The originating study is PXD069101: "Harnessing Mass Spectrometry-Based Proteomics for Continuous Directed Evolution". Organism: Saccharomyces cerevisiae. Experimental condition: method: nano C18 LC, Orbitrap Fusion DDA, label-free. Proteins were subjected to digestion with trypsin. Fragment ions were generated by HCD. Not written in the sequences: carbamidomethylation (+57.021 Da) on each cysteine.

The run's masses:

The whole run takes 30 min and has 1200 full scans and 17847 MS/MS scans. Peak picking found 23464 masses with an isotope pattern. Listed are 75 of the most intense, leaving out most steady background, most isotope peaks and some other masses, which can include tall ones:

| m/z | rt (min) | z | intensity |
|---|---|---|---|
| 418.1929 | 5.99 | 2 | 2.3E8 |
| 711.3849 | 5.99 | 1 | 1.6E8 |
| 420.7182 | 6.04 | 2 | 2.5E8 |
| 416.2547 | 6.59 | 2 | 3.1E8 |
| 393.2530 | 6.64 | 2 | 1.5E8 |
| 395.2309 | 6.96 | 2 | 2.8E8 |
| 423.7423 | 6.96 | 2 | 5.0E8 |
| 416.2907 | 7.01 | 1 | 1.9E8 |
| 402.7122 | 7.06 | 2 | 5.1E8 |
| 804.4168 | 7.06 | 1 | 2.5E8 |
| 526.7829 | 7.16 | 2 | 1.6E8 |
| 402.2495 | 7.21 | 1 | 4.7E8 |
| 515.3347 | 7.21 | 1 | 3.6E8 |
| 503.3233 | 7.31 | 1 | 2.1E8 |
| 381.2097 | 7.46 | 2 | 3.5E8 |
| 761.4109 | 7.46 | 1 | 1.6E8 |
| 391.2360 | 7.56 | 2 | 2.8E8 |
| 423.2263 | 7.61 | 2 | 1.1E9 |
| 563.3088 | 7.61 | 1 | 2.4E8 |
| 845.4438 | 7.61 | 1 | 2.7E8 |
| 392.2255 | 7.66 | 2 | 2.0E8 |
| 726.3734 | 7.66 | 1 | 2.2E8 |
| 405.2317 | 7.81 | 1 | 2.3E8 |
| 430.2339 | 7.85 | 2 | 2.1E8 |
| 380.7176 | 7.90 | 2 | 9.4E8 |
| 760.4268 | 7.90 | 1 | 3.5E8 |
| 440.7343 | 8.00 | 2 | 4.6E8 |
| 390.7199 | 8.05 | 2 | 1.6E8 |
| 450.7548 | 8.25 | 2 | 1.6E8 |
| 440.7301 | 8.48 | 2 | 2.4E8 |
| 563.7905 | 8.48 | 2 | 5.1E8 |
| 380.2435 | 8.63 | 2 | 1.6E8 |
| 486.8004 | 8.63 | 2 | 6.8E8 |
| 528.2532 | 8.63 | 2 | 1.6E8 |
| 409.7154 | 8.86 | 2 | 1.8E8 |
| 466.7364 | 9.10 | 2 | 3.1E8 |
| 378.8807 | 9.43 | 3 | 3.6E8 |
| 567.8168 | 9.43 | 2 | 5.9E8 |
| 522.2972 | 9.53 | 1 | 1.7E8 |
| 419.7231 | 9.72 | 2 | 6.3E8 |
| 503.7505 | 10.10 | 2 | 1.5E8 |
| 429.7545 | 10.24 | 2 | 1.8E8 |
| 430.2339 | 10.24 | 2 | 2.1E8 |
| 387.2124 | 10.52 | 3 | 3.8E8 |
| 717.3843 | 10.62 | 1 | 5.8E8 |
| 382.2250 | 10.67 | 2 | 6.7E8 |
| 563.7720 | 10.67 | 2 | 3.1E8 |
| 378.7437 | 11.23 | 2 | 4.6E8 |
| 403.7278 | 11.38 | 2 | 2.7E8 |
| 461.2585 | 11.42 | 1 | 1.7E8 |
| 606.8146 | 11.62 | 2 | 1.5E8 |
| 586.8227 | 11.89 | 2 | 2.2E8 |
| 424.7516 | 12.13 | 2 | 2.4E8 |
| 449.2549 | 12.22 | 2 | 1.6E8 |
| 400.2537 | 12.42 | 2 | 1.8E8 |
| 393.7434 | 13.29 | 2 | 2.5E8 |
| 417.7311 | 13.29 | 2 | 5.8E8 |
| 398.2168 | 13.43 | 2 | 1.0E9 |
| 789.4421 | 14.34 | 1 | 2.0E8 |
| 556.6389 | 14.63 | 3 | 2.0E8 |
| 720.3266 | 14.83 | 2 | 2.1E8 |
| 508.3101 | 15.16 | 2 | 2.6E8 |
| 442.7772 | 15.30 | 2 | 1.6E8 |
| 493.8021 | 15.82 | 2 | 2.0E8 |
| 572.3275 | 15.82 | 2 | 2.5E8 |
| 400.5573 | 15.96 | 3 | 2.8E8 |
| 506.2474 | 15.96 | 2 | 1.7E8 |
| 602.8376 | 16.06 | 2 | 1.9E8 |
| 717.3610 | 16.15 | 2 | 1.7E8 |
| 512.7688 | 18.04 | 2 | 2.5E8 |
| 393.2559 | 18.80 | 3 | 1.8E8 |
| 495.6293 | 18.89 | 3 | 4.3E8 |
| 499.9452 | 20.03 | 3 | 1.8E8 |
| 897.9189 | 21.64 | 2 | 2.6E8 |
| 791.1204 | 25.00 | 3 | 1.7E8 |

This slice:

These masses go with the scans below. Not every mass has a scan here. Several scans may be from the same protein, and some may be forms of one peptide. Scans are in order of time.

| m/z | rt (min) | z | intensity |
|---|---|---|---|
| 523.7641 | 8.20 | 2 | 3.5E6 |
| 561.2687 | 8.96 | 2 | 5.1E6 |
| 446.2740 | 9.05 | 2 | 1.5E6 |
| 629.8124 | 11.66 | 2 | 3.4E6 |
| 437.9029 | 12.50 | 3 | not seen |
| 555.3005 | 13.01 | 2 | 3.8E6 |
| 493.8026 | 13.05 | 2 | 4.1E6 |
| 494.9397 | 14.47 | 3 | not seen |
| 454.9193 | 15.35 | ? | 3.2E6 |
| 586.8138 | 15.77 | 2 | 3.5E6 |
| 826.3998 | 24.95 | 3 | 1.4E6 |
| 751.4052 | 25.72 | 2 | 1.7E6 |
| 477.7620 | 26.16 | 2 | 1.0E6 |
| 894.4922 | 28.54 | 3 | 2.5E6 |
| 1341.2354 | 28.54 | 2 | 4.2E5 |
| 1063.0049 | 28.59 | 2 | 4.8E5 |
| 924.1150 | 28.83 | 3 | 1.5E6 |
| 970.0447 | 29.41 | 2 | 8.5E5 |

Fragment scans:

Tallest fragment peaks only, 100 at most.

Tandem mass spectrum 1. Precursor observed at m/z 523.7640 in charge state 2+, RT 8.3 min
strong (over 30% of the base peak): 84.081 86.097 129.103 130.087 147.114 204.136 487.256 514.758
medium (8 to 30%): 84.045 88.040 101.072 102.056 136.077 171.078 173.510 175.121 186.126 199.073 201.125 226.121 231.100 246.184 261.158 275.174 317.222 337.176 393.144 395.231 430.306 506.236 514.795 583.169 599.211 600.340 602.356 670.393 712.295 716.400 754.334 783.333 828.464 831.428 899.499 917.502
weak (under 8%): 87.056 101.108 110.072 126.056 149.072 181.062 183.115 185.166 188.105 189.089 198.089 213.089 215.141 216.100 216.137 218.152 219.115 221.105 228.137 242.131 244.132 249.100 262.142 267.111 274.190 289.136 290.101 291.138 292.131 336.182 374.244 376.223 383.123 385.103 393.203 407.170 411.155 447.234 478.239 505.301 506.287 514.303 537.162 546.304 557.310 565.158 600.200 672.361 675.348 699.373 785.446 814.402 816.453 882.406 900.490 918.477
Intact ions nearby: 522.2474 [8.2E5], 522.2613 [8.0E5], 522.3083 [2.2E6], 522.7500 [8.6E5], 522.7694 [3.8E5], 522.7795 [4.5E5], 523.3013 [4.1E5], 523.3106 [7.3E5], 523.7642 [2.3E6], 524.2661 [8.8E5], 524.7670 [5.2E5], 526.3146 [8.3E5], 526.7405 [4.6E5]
Rank 1: QSDNGDLAVK
Certainty: 0.99
Other candidates: nothing close
Source protein: Phenylalanine--tRNA ligase beta subunit (FRS1, P15624)
Matched peaks: y1 (147.114); y2 (246.184); y3 (317.222); y4 (430.306); y6 (602.356); y7 (716.400); y8 (831.428); b2 (216.100); y1-H2O (129.103); y1-NH3 (130.087); y7-NH3 (699.373); y8-NH3 (814.402); b2-H2O (198.089); b2-NH3 (199.073); b6-H2O (599.211); b6-NH3 (600.200); b7-H2O (712.295); b8-H2O (783.333); b9-H2O (882.406); a1 (101.072); a2 (188.105); precursor-H2O²⁺ (514.758); Q-NH3 immonium (84.045); K-NH3 immonium (84.081); L/I immonium (86.097); N immonium (87.056); D immonium (88.040); K immonium (101.108)

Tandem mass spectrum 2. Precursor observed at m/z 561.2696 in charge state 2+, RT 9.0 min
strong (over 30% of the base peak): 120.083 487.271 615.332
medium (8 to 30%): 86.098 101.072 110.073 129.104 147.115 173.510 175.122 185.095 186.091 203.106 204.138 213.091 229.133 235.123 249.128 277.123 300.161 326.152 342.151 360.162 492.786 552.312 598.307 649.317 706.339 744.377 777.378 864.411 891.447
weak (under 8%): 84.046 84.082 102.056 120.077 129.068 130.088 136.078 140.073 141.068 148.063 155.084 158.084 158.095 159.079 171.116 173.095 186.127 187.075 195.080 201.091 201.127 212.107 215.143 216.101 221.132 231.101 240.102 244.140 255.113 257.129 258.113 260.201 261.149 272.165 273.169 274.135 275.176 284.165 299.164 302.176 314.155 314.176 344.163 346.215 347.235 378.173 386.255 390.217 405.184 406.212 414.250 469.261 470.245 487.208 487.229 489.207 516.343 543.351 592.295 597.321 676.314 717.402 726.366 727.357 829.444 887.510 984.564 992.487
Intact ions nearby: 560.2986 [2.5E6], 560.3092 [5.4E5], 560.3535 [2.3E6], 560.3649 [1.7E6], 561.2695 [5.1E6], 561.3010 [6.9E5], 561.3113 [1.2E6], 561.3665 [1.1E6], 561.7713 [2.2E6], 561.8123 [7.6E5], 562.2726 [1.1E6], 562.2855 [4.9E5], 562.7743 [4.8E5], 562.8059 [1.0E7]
Rank 1: ETFEQPSQR
Certainty: 0.99
Other candidates: nothing close
Source protein: Large ribosomal subunit protein eL27A (RPL27A, P0C2H6) (or a close relative)
Matched peaks: y1 (175.122); y3 (390.217); y4 (487.271); y4²⁺ (244.140); y5 (615.332); y6 (744.377); y7 (891.447); b2 (231.101); b3 (378.173); y1-NH3 (158.095); y4-H2O (469.261); y4-NH3 (470.245); y5-H2O (597.321); y5-NH3 (598.307); y5-H2O²⁺ (299.164); y6-H2O (726.366); y6-NH3 (727.357); b2-H2O (213.091); b3-H2O (360.162); b4-H2O (489.207); a1 (102.056); a2 (203.106); int(FEQ) (405.184); E-H2O immonium (84.046); Q immonium (101.072); F immonium (120.083)

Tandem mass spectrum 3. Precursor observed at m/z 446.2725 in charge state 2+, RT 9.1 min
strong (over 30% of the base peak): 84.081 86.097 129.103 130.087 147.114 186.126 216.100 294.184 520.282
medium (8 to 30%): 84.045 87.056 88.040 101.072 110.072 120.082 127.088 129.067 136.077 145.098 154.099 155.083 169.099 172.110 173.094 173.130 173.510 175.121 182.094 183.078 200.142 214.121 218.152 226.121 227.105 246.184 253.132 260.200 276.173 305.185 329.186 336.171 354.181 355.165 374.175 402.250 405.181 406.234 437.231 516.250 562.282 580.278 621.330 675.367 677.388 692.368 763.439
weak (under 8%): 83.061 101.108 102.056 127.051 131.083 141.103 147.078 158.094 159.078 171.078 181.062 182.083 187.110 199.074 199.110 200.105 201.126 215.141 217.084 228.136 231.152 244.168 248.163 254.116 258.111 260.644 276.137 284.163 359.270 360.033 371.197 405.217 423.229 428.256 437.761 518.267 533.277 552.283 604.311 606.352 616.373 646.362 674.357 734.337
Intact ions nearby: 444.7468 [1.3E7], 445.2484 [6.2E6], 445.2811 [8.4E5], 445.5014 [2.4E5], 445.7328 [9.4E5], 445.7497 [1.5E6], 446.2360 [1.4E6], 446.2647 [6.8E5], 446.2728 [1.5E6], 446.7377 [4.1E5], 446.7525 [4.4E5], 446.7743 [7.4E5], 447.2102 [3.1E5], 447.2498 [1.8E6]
Rank 1: KFIELNK
Certainty: 0.30
Other candidates: KFQLVEK 0.20
Another sequence also explains some of the peaks.
Matched peaks for the leading candidate: y1 (147.114); y5 (616.373); y6 (763.439); b2 (276.173); y1-H2O (129.103); y1-NH3 (130.087); a1 (101.108); precursor-NH3²⁺ (437.761); E-H2O immonium (84.045); K-NH3 immonium (84.081); L/I immonium (86.097); N immonium (87.056); E immonium (102.056); F immonium (120.082)

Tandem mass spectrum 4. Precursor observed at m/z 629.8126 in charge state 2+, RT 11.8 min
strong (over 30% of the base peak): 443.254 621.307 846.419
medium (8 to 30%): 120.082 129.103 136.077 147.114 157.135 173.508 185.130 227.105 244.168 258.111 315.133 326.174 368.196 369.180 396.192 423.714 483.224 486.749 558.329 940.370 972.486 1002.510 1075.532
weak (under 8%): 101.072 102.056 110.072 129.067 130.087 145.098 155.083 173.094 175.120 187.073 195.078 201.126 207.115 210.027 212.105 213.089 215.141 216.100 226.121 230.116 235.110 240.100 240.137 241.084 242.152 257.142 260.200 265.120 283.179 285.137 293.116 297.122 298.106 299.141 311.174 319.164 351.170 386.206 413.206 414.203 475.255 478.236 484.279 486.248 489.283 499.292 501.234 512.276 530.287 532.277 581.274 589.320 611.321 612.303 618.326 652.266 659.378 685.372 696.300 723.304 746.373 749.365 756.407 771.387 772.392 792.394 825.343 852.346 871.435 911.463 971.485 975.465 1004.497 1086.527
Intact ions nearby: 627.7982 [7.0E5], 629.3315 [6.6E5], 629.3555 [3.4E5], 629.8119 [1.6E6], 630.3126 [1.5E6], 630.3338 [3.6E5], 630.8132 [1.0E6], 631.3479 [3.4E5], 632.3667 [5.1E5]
Rank 1: ATNTDAWGPTPK
Certainty: 0.90
Other candidates: nothing close
Source protein: Epsin-5 (ENT5, Q03769)
Matched peaks: y1 (147.114); y2 (244.168); y5 (499.292); y6 (685.372); y7 (756.407); y8 (871.435); y9 (972.486); y9²⁺ (486.749); y10 (1086.527); b2 (173.094); y1-H2O (129.103); y1-NH3 (130.087); y9-NH3²⁺ (478.236); b2-H2O (155.083); a2 (145.098)

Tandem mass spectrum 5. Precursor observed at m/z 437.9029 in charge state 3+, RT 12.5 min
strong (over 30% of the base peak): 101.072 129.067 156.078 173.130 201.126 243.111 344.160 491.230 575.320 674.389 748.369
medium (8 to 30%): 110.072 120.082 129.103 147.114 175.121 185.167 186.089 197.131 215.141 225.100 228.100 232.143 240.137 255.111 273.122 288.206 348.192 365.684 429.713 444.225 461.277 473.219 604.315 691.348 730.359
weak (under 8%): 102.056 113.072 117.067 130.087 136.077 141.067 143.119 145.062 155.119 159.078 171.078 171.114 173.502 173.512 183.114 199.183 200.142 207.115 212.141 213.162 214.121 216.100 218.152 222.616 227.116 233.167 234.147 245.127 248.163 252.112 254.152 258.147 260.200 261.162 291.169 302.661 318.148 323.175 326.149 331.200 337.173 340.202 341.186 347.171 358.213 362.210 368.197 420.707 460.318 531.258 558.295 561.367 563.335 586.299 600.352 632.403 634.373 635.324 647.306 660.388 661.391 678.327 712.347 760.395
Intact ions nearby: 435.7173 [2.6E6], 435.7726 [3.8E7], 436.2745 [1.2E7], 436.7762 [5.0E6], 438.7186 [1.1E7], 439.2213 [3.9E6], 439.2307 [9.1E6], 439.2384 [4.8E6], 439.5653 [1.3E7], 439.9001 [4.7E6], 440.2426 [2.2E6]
Rank 1: LVNHVAFSPDGR
Certainty: 0.90
Other candidates: nothing close
Source protein: Ribosome assembly protein 4 (RSA4, P25382)
Matched peaks: y1 (175.121); y2 (232.143); y3 (347.171); y4 (444.225); y4²⁺ (222.616); y5 (531.258); y6 (678.327); b2 (213.162); b5 (563.335); b6 (634.373); a2 (185.167); H immonium (110.072); F immonium (120.082)

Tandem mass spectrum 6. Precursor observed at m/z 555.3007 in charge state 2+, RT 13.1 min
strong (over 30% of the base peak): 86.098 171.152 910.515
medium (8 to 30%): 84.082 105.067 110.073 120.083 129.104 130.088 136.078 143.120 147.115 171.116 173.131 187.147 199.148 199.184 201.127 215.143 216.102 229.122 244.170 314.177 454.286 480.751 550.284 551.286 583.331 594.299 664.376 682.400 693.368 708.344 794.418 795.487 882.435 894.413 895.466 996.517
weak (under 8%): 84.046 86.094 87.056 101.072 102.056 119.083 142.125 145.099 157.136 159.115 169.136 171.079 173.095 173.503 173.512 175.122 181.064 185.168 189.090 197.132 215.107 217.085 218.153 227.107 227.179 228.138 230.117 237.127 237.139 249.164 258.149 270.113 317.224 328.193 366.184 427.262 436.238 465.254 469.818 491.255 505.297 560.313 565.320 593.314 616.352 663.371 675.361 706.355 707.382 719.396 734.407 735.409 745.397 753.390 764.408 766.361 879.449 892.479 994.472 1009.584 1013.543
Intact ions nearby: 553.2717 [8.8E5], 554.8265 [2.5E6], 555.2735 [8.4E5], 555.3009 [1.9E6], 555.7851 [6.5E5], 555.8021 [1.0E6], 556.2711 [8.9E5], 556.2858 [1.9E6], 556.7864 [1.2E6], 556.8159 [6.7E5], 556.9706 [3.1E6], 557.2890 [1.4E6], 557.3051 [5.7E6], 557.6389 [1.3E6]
Rank 1: ITTSFNEAVK
Certainty: 0.98
Other candidates: nothing close
Source protein: Actin-related protein 2/3 complex subunit 3 (ARC18, Q05933)
Matched peaks: y1 (147.115); y3 (317.224); y5 (560.313); y6 (707.382); y7 (794.418); y8 (895.466); y9 (996.517); b2 (215.143); y1-H2O (129.104); y1-NH3 (130.088); b2-H2O (197.132); a2 (187.147); E-H2O immonium (84.046); K-NH3 immonium (84.082); L/I immonium (86.098); N immonium (87.056); E immonium (102.056); F immonium (120.083)

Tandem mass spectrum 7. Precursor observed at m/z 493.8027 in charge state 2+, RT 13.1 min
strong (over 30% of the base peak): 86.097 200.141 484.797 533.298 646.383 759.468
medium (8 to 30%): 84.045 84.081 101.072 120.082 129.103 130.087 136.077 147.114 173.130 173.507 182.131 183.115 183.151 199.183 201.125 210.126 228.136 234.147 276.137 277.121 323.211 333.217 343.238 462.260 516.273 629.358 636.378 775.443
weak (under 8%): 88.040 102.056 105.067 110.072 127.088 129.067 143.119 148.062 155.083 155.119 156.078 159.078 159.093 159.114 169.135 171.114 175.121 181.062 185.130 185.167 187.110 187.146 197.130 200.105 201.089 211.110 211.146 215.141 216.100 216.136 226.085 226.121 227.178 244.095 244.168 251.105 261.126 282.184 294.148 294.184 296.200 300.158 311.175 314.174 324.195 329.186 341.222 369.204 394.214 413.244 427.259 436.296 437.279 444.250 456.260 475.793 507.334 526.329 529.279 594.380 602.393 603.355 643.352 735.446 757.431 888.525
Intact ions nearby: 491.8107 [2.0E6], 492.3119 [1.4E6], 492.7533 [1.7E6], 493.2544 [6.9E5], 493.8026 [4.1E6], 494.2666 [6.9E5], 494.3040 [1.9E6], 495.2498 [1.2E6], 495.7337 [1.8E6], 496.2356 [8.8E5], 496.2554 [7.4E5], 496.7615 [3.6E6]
Rank 1: QVIIAEVSK
Certainty: 0.99
Other candidates: nothing close
Source protein: Eukaryotic translation initiation factor 3 subunit A (RPG1, P38249)
Matched peaks: y1 (147.114); y2 (234.147); y3 (333.217); y4 (462.260); y5 (533.298); y6 (646.383); y7 (759.468); b2 (228.136); b3 (341.222); y1-H2O (129.103); y1-NH3 (130.087); y2-H2O (216.136); y4-H2O (444.250); y5-NH3 (516.273); y6-NH3 (629.358); b2-H2O (210.126); b2-NH3 (211.110); b3-H2O (323.211); b3-NH3 (324.195); b4-H2O (436.296); b4-NH3 (437.279); b5-H2O (507.334); b6-H2O (636.378); b7-H2O (735.446); a1 (101.072); a2 (200.141); precursor-H2O²⁺ (484.797); int(VS-CO) (159.114); int(IA) (185.130); int(VS) (187.110); int(II-CO) (199.183); int(AE) (201.089); int(II) (227.178); int(AEV) (300.158); int(IAE) (314.174); int(IAEV) (413.244); int(IIAE) (427.259); E-H2O immonium (84.045); K-NH3 immonium (84.081); L/I immonium (86.097); E immonium (102.056)

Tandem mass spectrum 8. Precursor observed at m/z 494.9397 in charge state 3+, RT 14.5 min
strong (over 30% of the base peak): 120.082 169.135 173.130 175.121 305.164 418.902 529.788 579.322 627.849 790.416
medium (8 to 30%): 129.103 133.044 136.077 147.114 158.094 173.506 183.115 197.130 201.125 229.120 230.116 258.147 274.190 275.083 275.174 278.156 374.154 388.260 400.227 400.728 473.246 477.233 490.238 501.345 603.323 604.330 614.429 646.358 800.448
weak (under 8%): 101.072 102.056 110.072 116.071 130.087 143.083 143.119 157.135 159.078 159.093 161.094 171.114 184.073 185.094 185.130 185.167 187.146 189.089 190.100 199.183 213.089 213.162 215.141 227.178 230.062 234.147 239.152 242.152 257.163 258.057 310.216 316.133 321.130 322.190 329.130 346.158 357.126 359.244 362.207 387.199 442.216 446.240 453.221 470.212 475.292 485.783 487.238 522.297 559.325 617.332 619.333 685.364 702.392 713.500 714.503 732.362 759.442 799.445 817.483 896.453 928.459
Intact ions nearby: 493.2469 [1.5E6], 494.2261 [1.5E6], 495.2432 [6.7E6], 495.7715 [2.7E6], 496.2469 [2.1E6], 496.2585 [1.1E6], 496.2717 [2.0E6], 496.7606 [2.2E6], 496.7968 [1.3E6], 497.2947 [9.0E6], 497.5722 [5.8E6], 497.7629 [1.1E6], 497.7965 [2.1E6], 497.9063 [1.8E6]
Rank 1: LDPVIGRDEEIAR
Certainty: 0.99
Other candidates: nothing close
Source protein: Heat shock protein 78, mitochondrial (HSP78, P33416)
Matched peaks: y1 (175.121); y3 (359.244); y5 (617.332); y6 (732.362); y8²⁺ (473.246); y9²⁺ (529.788); y10²⁺ (579.322); y11²⁺ (627.849); y11³⁺ (418.902); y12²⁺ (685.364); b2 (229.120); b11²⁺ (619.333); y1-NH3 (158.094); y8-NH3 (928.459); a2 (201.125); int(PVI) (310.216); E immonium (102.056)

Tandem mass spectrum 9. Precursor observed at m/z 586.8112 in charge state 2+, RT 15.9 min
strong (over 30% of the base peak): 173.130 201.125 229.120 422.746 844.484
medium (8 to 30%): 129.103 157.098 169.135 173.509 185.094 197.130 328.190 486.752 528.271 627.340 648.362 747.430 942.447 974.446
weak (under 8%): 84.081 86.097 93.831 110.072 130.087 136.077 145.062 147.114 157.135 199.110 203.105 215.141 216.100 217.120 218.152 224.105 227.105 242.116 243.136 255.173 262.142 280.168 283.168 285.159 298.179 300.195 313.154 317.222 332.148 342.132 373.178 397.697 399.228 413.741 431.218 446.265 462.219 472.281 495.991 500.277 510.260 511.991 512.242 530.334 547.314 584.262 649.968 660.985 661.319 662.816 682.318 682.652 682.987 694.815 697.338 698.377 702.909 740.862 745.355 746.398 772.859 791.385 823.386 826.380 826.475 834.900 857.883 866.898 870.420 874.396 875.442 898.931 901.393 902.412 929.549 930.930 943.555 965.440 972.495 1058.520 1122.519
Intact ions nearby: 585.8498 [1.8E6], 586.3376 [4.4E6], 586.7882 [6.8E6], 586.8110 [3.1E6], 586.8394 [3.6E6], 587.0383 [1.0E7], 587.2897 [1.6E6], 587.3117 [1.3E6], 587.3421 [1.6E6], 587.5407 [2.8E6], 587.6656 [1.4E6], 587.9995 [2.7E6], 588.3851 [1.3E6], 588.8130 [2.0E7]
Rank 1: SLPEDELIEK
Certainty: 0.35
Other candidates: nothing close
Source protein: D-3-phosphoglycerate dehydrogenase 2 (SER33, P40510), if the peptide is right
Matched peaks: y1 (147.114); y6 (746.398); y7 (875.442); y8 (972.495); y8²⁺ (486.752); b2 (201.125); b3 (298.179); y1-H2O (129.103); y1-NH3 (130.087); b3-H2O (280.168); a2 (173.130); int(PED) (342.132); int(PEDEL) (584.262); K-NH3 immonium (84.081); L/I immonium (86.097)

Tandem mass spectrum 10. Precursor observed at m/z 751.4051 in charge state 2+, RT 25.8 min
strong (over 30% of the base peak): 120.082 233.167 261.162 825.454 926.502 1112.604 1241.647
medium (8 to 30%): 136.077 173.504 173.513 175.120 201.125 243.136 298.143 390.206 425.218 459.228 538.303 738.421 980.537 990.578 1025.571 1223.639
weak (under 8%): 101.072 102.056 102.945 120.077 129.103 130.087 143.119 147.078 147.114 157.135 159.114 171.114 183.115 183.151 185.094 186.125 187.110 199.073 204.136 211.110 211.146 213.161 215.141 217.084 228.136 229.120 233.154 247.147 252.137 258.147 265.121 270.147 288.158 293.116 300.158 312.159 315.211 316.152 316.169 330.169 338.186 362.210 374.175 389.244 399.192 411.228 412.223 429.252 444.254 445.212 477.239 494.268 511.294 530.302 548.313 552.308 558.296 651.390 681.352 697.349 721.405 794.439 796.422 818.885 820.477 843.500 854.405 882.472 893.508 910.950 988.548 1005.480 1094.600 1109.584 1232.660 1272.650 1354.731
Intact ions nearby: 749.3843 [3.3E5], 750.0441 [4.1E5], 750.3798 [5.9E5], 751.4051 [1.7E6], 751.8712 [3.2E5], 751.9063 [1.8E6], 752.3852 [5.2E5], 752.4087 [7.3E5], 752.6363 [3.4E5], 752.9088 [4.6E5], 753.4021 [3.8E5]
Rank 1: FLESVTSSILSYR
Certainty: 0.99
Other candidates: nothing close
Source protein: Uncharacterized vacuolar membrane protein YNL115C (YNL115C, P53925) (or a close relative)
Matched peaks: y1 (175.120); y2 (338.186); y3 (425.218); y4 (538.303); y5 (651.390); y6 (738.421); y7 (825.454); y8 (926.502); y9 (1025.571); y10 (1112.604); y11 (1241.647); y12 (1354.731); b2 (261.162); b3 (390.206); b4 (477.239); y10-H2O (1094.600); y11-H2O (1223.639); b4-H2O (459.228); b5-H2O (558.296); a2 (233.167); a3 (362.210); int(SV-CO) (159.114); int(VT-H2O) (183.115); int(SV) (187.110); int(ES-H2O) (199.073); int(VT) (201.125); int(LE-CO) (215.141); int(ES) (217.084); int(LE) (243.136); int(SVT-H2O) (270.147); int(SVT) (288.158); int(ESV-H2O) (298.143); int(LES-H2O) (312.159); int(ESV) (316.152); int(LES) (330.169); E immonium (102.056); F immonium (120.082); Y immonium (136.077)

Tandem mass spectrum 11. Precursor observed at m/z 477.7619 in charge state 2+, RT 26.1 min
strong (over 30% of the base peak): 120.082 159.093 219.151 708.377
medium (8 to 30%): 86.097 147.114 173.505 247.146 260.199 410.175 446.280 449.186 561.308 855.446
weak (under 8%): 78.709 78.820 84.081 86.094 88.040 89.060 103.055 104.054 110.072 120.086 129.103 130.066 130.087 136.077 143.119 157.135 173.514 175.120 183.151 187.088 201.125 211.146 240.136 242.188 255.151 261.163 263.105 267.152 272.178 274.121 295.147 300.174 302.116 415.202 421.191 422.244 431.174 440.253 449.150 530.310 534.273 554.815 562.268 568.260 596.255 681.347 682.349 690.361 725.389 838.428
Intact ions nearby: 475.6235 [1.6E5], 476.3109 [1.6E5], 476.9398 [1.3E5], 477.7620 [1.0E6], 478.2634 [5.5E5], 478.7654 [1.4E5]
Rank 1: VFFDWIK
Certainty: 0.99
Other candidates: nothing close
Source protein: Rotenone-insensitive NADH-ubiquinone oxidoreductase, mitochondrial (NDI1, P32340)
Matched peaks: y1 (147.114); y2 (260.199); y3 (446.280); y4 (561.308); y5 (708.377); y6 (855.446); b2 (247.146); y1-H2O (129.103); y1-NH3 (130.087); y2-H2O (242.188); y5-H2O (690.361); y6-NH3 (838.428); a2 (219.151); int(FD) (263.105); int(FF-CO) (267.152); int(WI-CO) (272.178); int(DW-CO) (274.121); int(FF) (295.147); int(WI) (300.174); int(DW) (302.116); int(FFD) (410.175); int(DWI) (415.202); int(FDW) (449.186); int(FDWI) (562.268); int(FFDW) (596.255); K-NH3 immonium (84.081); L/I immonium (86.097); D immonium (88.040); F immonium (120.082); W immonium (159.093)

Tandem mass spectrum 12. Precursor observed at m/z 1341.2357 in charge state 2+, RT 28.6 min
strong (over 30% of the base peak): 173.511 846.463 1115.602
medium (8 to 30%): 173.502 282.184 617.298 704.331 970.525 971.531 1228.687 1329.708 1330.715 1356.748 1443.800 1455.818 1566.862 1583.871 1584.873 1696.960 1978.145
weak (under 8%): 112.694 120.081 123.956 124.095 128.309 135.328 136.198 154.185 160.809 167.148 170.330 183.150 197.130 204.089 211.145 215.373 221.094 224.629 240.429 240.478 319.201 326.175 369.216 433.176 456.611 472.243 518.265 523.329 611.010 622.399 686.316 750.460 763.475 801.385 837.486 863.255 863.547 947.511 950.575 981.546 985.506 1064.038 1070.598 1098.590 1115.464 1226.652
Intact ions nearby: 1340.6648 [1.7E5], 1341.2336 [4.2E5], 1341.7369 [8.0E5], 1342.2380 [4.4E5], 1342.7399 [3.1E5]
Rank 1: GYDPLASPALLQVQIPATPTSLETAK
Certainty: 0.99
Other candidates: nothing close
Source protein: Phospho-2-dehydro-3-deoxyheptonate aldolase, tyrosine-inhibited (ARO4, P32449)
Matched peaks: y3 (319.201); y8 (846.463); y9 (947.511); y11 (1115.602); y12 (1228.687); y13 (1356.748); y14 (1455.818); y15 (1583.871); y16 (1696.960); y19 (1978.145); b2 (221.094); b4 (433.176); b6 (617.298); b7 (704.331); b8 (801.385); b10 (985.506); b11 (1098.590); b12 (1226.652); b15 (1566.862); b7-H2O (686.316); a11 (1070.598); int(PL-CO) (183.150); int(PL) (211.145); int(PLA) (282.184); int(DPL) (326.175); int(PLAS) (369.216); int(PALLQ) (523.329); int(PALLQV) (622.399); y15 M+1 (1584.873)

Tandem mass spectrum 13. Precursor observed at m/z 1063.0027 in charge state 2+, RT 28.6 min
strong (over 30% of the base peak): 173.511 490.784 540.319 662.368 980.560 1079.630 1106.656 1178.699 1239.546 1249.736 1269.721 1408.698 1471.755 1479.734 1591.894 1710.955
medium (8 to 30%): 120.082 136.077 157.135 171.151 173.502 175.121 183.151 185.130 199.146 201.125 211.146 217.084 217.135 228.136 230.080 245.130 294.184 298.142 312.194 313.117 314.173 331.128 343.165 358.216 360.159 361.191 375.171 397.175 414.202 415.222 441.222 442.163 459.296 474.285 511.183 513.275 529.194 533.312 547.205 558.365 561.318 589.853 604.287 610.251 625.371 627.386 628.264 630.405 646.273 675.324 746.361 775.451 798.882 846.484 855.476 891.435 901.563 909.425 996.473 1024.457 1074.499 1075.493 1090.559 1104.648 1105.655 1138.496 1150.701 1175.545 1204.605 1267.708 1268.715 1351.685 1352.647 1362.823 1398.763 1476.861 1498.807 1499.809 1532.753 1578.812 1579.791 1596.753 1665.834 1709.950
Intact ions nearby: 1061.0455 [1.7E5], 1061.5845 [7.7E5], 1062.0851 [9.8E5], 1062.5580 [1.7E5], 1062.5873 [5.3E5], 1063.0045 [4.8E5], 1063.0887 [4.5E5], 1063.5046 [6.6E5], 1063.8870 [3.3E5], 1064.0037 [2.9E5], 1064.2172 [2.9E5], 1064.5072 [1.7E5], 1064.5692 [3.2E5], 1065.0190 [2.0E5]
Rank 1: ESDQSVAGFNDEAITSWLR
Certainty: 0.99
Other candidates: nothing close
Source protein: Eukaryotic translation initiation factor 3 subunit A (RPG1, P38249)
Matched peaks: y1 (175.121); y3 (474.285); y4 (561.318); y5 (662.368); y6 (775.451); y7 (846.484); y9 (1090.559); y10 (1204.605); y11 (1351.685); y12 (1408.698); y13 (1479.734); y14 (1578.812); y15 (1665.834); b2 (217.084); b5 (547.205); b6 (646.273); b4-H2O (442.163); b5-H2O (529.194); b6-H2O (628.264); F immonium (120.082)

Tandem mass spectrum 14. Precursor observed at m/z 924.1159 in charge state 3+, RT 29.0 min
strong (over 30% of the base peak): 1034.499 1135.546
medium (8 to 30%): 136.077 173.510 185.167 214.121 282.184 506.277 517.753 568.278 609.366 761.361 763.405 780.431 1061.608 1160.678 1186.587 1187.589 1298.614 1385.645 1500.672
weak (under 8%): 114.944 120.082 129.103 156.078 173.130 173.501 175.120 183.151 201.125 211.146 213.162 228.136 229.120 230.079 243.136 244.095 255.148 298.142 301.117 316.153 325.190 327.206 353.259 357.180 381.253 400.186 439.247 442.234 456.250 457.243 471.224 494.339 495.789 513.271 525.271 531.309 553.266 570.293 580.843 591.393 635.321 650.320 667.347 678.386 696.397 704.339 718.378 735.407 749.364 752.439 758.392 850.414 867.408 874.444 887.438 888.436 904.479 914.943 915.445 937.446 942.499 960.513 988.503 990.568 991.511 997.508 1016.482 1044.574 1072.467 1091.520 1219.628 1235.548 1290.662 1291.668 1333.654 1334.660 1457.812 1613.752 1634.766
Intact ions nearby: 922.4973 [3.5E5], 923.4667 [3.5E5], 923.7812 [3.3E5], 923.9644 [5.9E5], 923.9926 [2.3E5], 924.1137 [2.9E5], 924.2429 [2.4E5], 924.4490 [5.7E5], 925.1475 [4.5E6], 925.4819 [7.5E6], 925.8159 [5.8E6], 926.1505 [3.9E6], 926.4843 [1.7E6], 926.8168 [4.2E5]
Rank 1: QFSDSHGEIAYLMADISSVNQSEIK at M+1
Certainty: 0.75
Other candidates: nothing close
Source protein: D-3-phosphoglycerate dehydrogenase 2 (SER33, P40510), if the peptide is right
Matched peaks: y6 (718.378); y8 (904.479); y9 (991.511); y11 (1219.628); y12 (1290.662); b10 (1072.467); b11 (1235.548); y1-H2O (129.103); y18-NH3²⁺ (997.508); int(DIS-H2O) (298.142); int(DIS) (316.153); F immonium (120.082); Y immonium (136.077); y12 M+1 (1291.668)

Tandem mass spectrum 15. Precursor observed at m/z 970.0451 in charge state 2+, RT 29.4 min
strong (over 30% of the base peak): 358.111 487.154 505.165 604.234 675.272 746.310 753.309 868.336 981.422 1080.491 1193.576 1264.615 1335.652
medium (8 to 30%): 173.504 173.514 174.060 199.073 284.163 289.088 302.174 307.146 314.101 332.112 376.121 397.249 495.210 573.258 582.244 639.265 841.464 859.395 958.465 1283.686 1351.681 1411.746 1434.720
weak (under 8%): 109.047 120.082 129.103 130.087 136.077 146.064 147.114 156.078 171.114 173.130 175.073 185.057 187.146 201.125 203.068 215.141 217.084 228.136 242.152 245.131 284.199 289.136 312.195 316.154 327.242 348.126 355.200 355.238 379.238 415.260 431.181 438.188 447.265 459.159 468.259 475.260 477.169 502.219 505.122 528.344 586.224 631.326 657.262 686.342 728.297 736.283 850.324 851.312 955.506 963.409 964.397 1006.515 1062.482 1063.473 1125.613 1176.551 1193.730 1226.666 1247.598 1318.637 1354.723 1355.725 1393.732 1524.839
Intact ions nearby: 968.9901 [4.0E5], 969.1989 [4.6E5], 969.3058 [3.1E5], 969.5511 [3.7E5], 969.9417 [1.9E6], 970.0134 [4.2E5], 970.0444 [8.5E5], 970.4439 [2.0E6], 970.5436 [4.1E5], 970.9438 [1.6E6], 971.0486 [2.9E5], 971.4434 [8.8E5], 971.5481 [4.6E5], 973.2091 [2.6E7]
Rank 1: SITLLGAGTGINPLYQLAH
Certainty: 0.90
Other candidates: nothing close
Source protein: NADH-cytochrome b5 reductase 2 (MCR1, P36060)
Matched peaks: y1 (156.078); y4 (468.259); y5 (631.326); y7 (841.464); y8 (955.506); y10 (1125.613); y11 (1226.666); y12 (1283.686); y13 (1354.723); y14 (1411.746); y15 (1524.839); b2 (201.125); b3 (302.174); b4 (415.260); b5 (528.344); y14-H2O (1393.732); b3-H2O (284.163); b4-H2O (397.249); a2 (173.130); Y immonium (136.077); y13 M+1 (1355.725)

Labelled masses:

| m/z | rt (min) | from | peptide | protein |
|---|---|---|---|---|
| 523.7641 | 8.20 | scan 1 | QSDNGDLAVK | FRS1 |
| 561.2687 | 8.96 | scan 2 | ETFEQPSQR | RPL27A (or a close relative) |
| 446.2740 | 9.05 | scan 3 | KFIELNK (only a guess) | - |
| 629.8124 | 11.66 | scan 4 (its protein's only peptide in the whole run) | ATNTDAWGPTPK | ENT5 (rests on one peptide) |
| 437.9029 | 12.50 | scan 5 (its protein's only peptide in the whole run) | LVNHVAFSPDGR | RSA4 (rests on one peptide) |
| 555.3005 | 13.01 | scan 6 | ITTSFNEAVK | ARC18 |
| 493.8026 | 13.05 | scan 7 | QVIIAEVSK | RPG1 |
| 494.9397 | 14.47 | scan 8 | LDPVIGRDEEIAR | HSP78 |
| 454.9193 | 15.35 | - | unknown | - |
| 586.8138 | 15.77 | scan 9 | SLPEDELIEK (only a guess) | SER33, if the peptide is right |
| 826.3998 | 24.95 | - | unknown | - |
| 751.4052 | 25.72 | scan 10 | FLESVTSSILSYR | YNL115C (or a close relative) |
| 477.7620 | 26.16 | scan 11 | VFFDWIK | NDI1 |
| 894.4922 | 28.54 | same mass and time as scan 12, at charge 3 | GYDPLASPALLQVQIPATPTSLETAK | ARO4 |
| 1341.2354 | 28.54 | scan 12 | GYDPLASPALLQVQIPATPTSLETAK | ARO4 |
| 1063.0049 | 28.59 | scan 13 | ESDQSVAGFNDEAITSWLR | RPG1 |
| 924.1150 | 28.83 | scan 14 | QFSDSHGEIAYLMADISSVNQSEIK at M+1 (uncertain) | SER33, if the peptide is right |
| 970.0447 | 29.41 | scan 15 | SITLLGAGTGINPLYQLAH | MCR1 |

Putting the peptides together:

- Scans 7 and 13: 2 peptides of Eukaryotic translation initiation factor 3 subunit A (RPG1, P38249). These scans cover residues 138-156 and 699-707 of its 964 residues.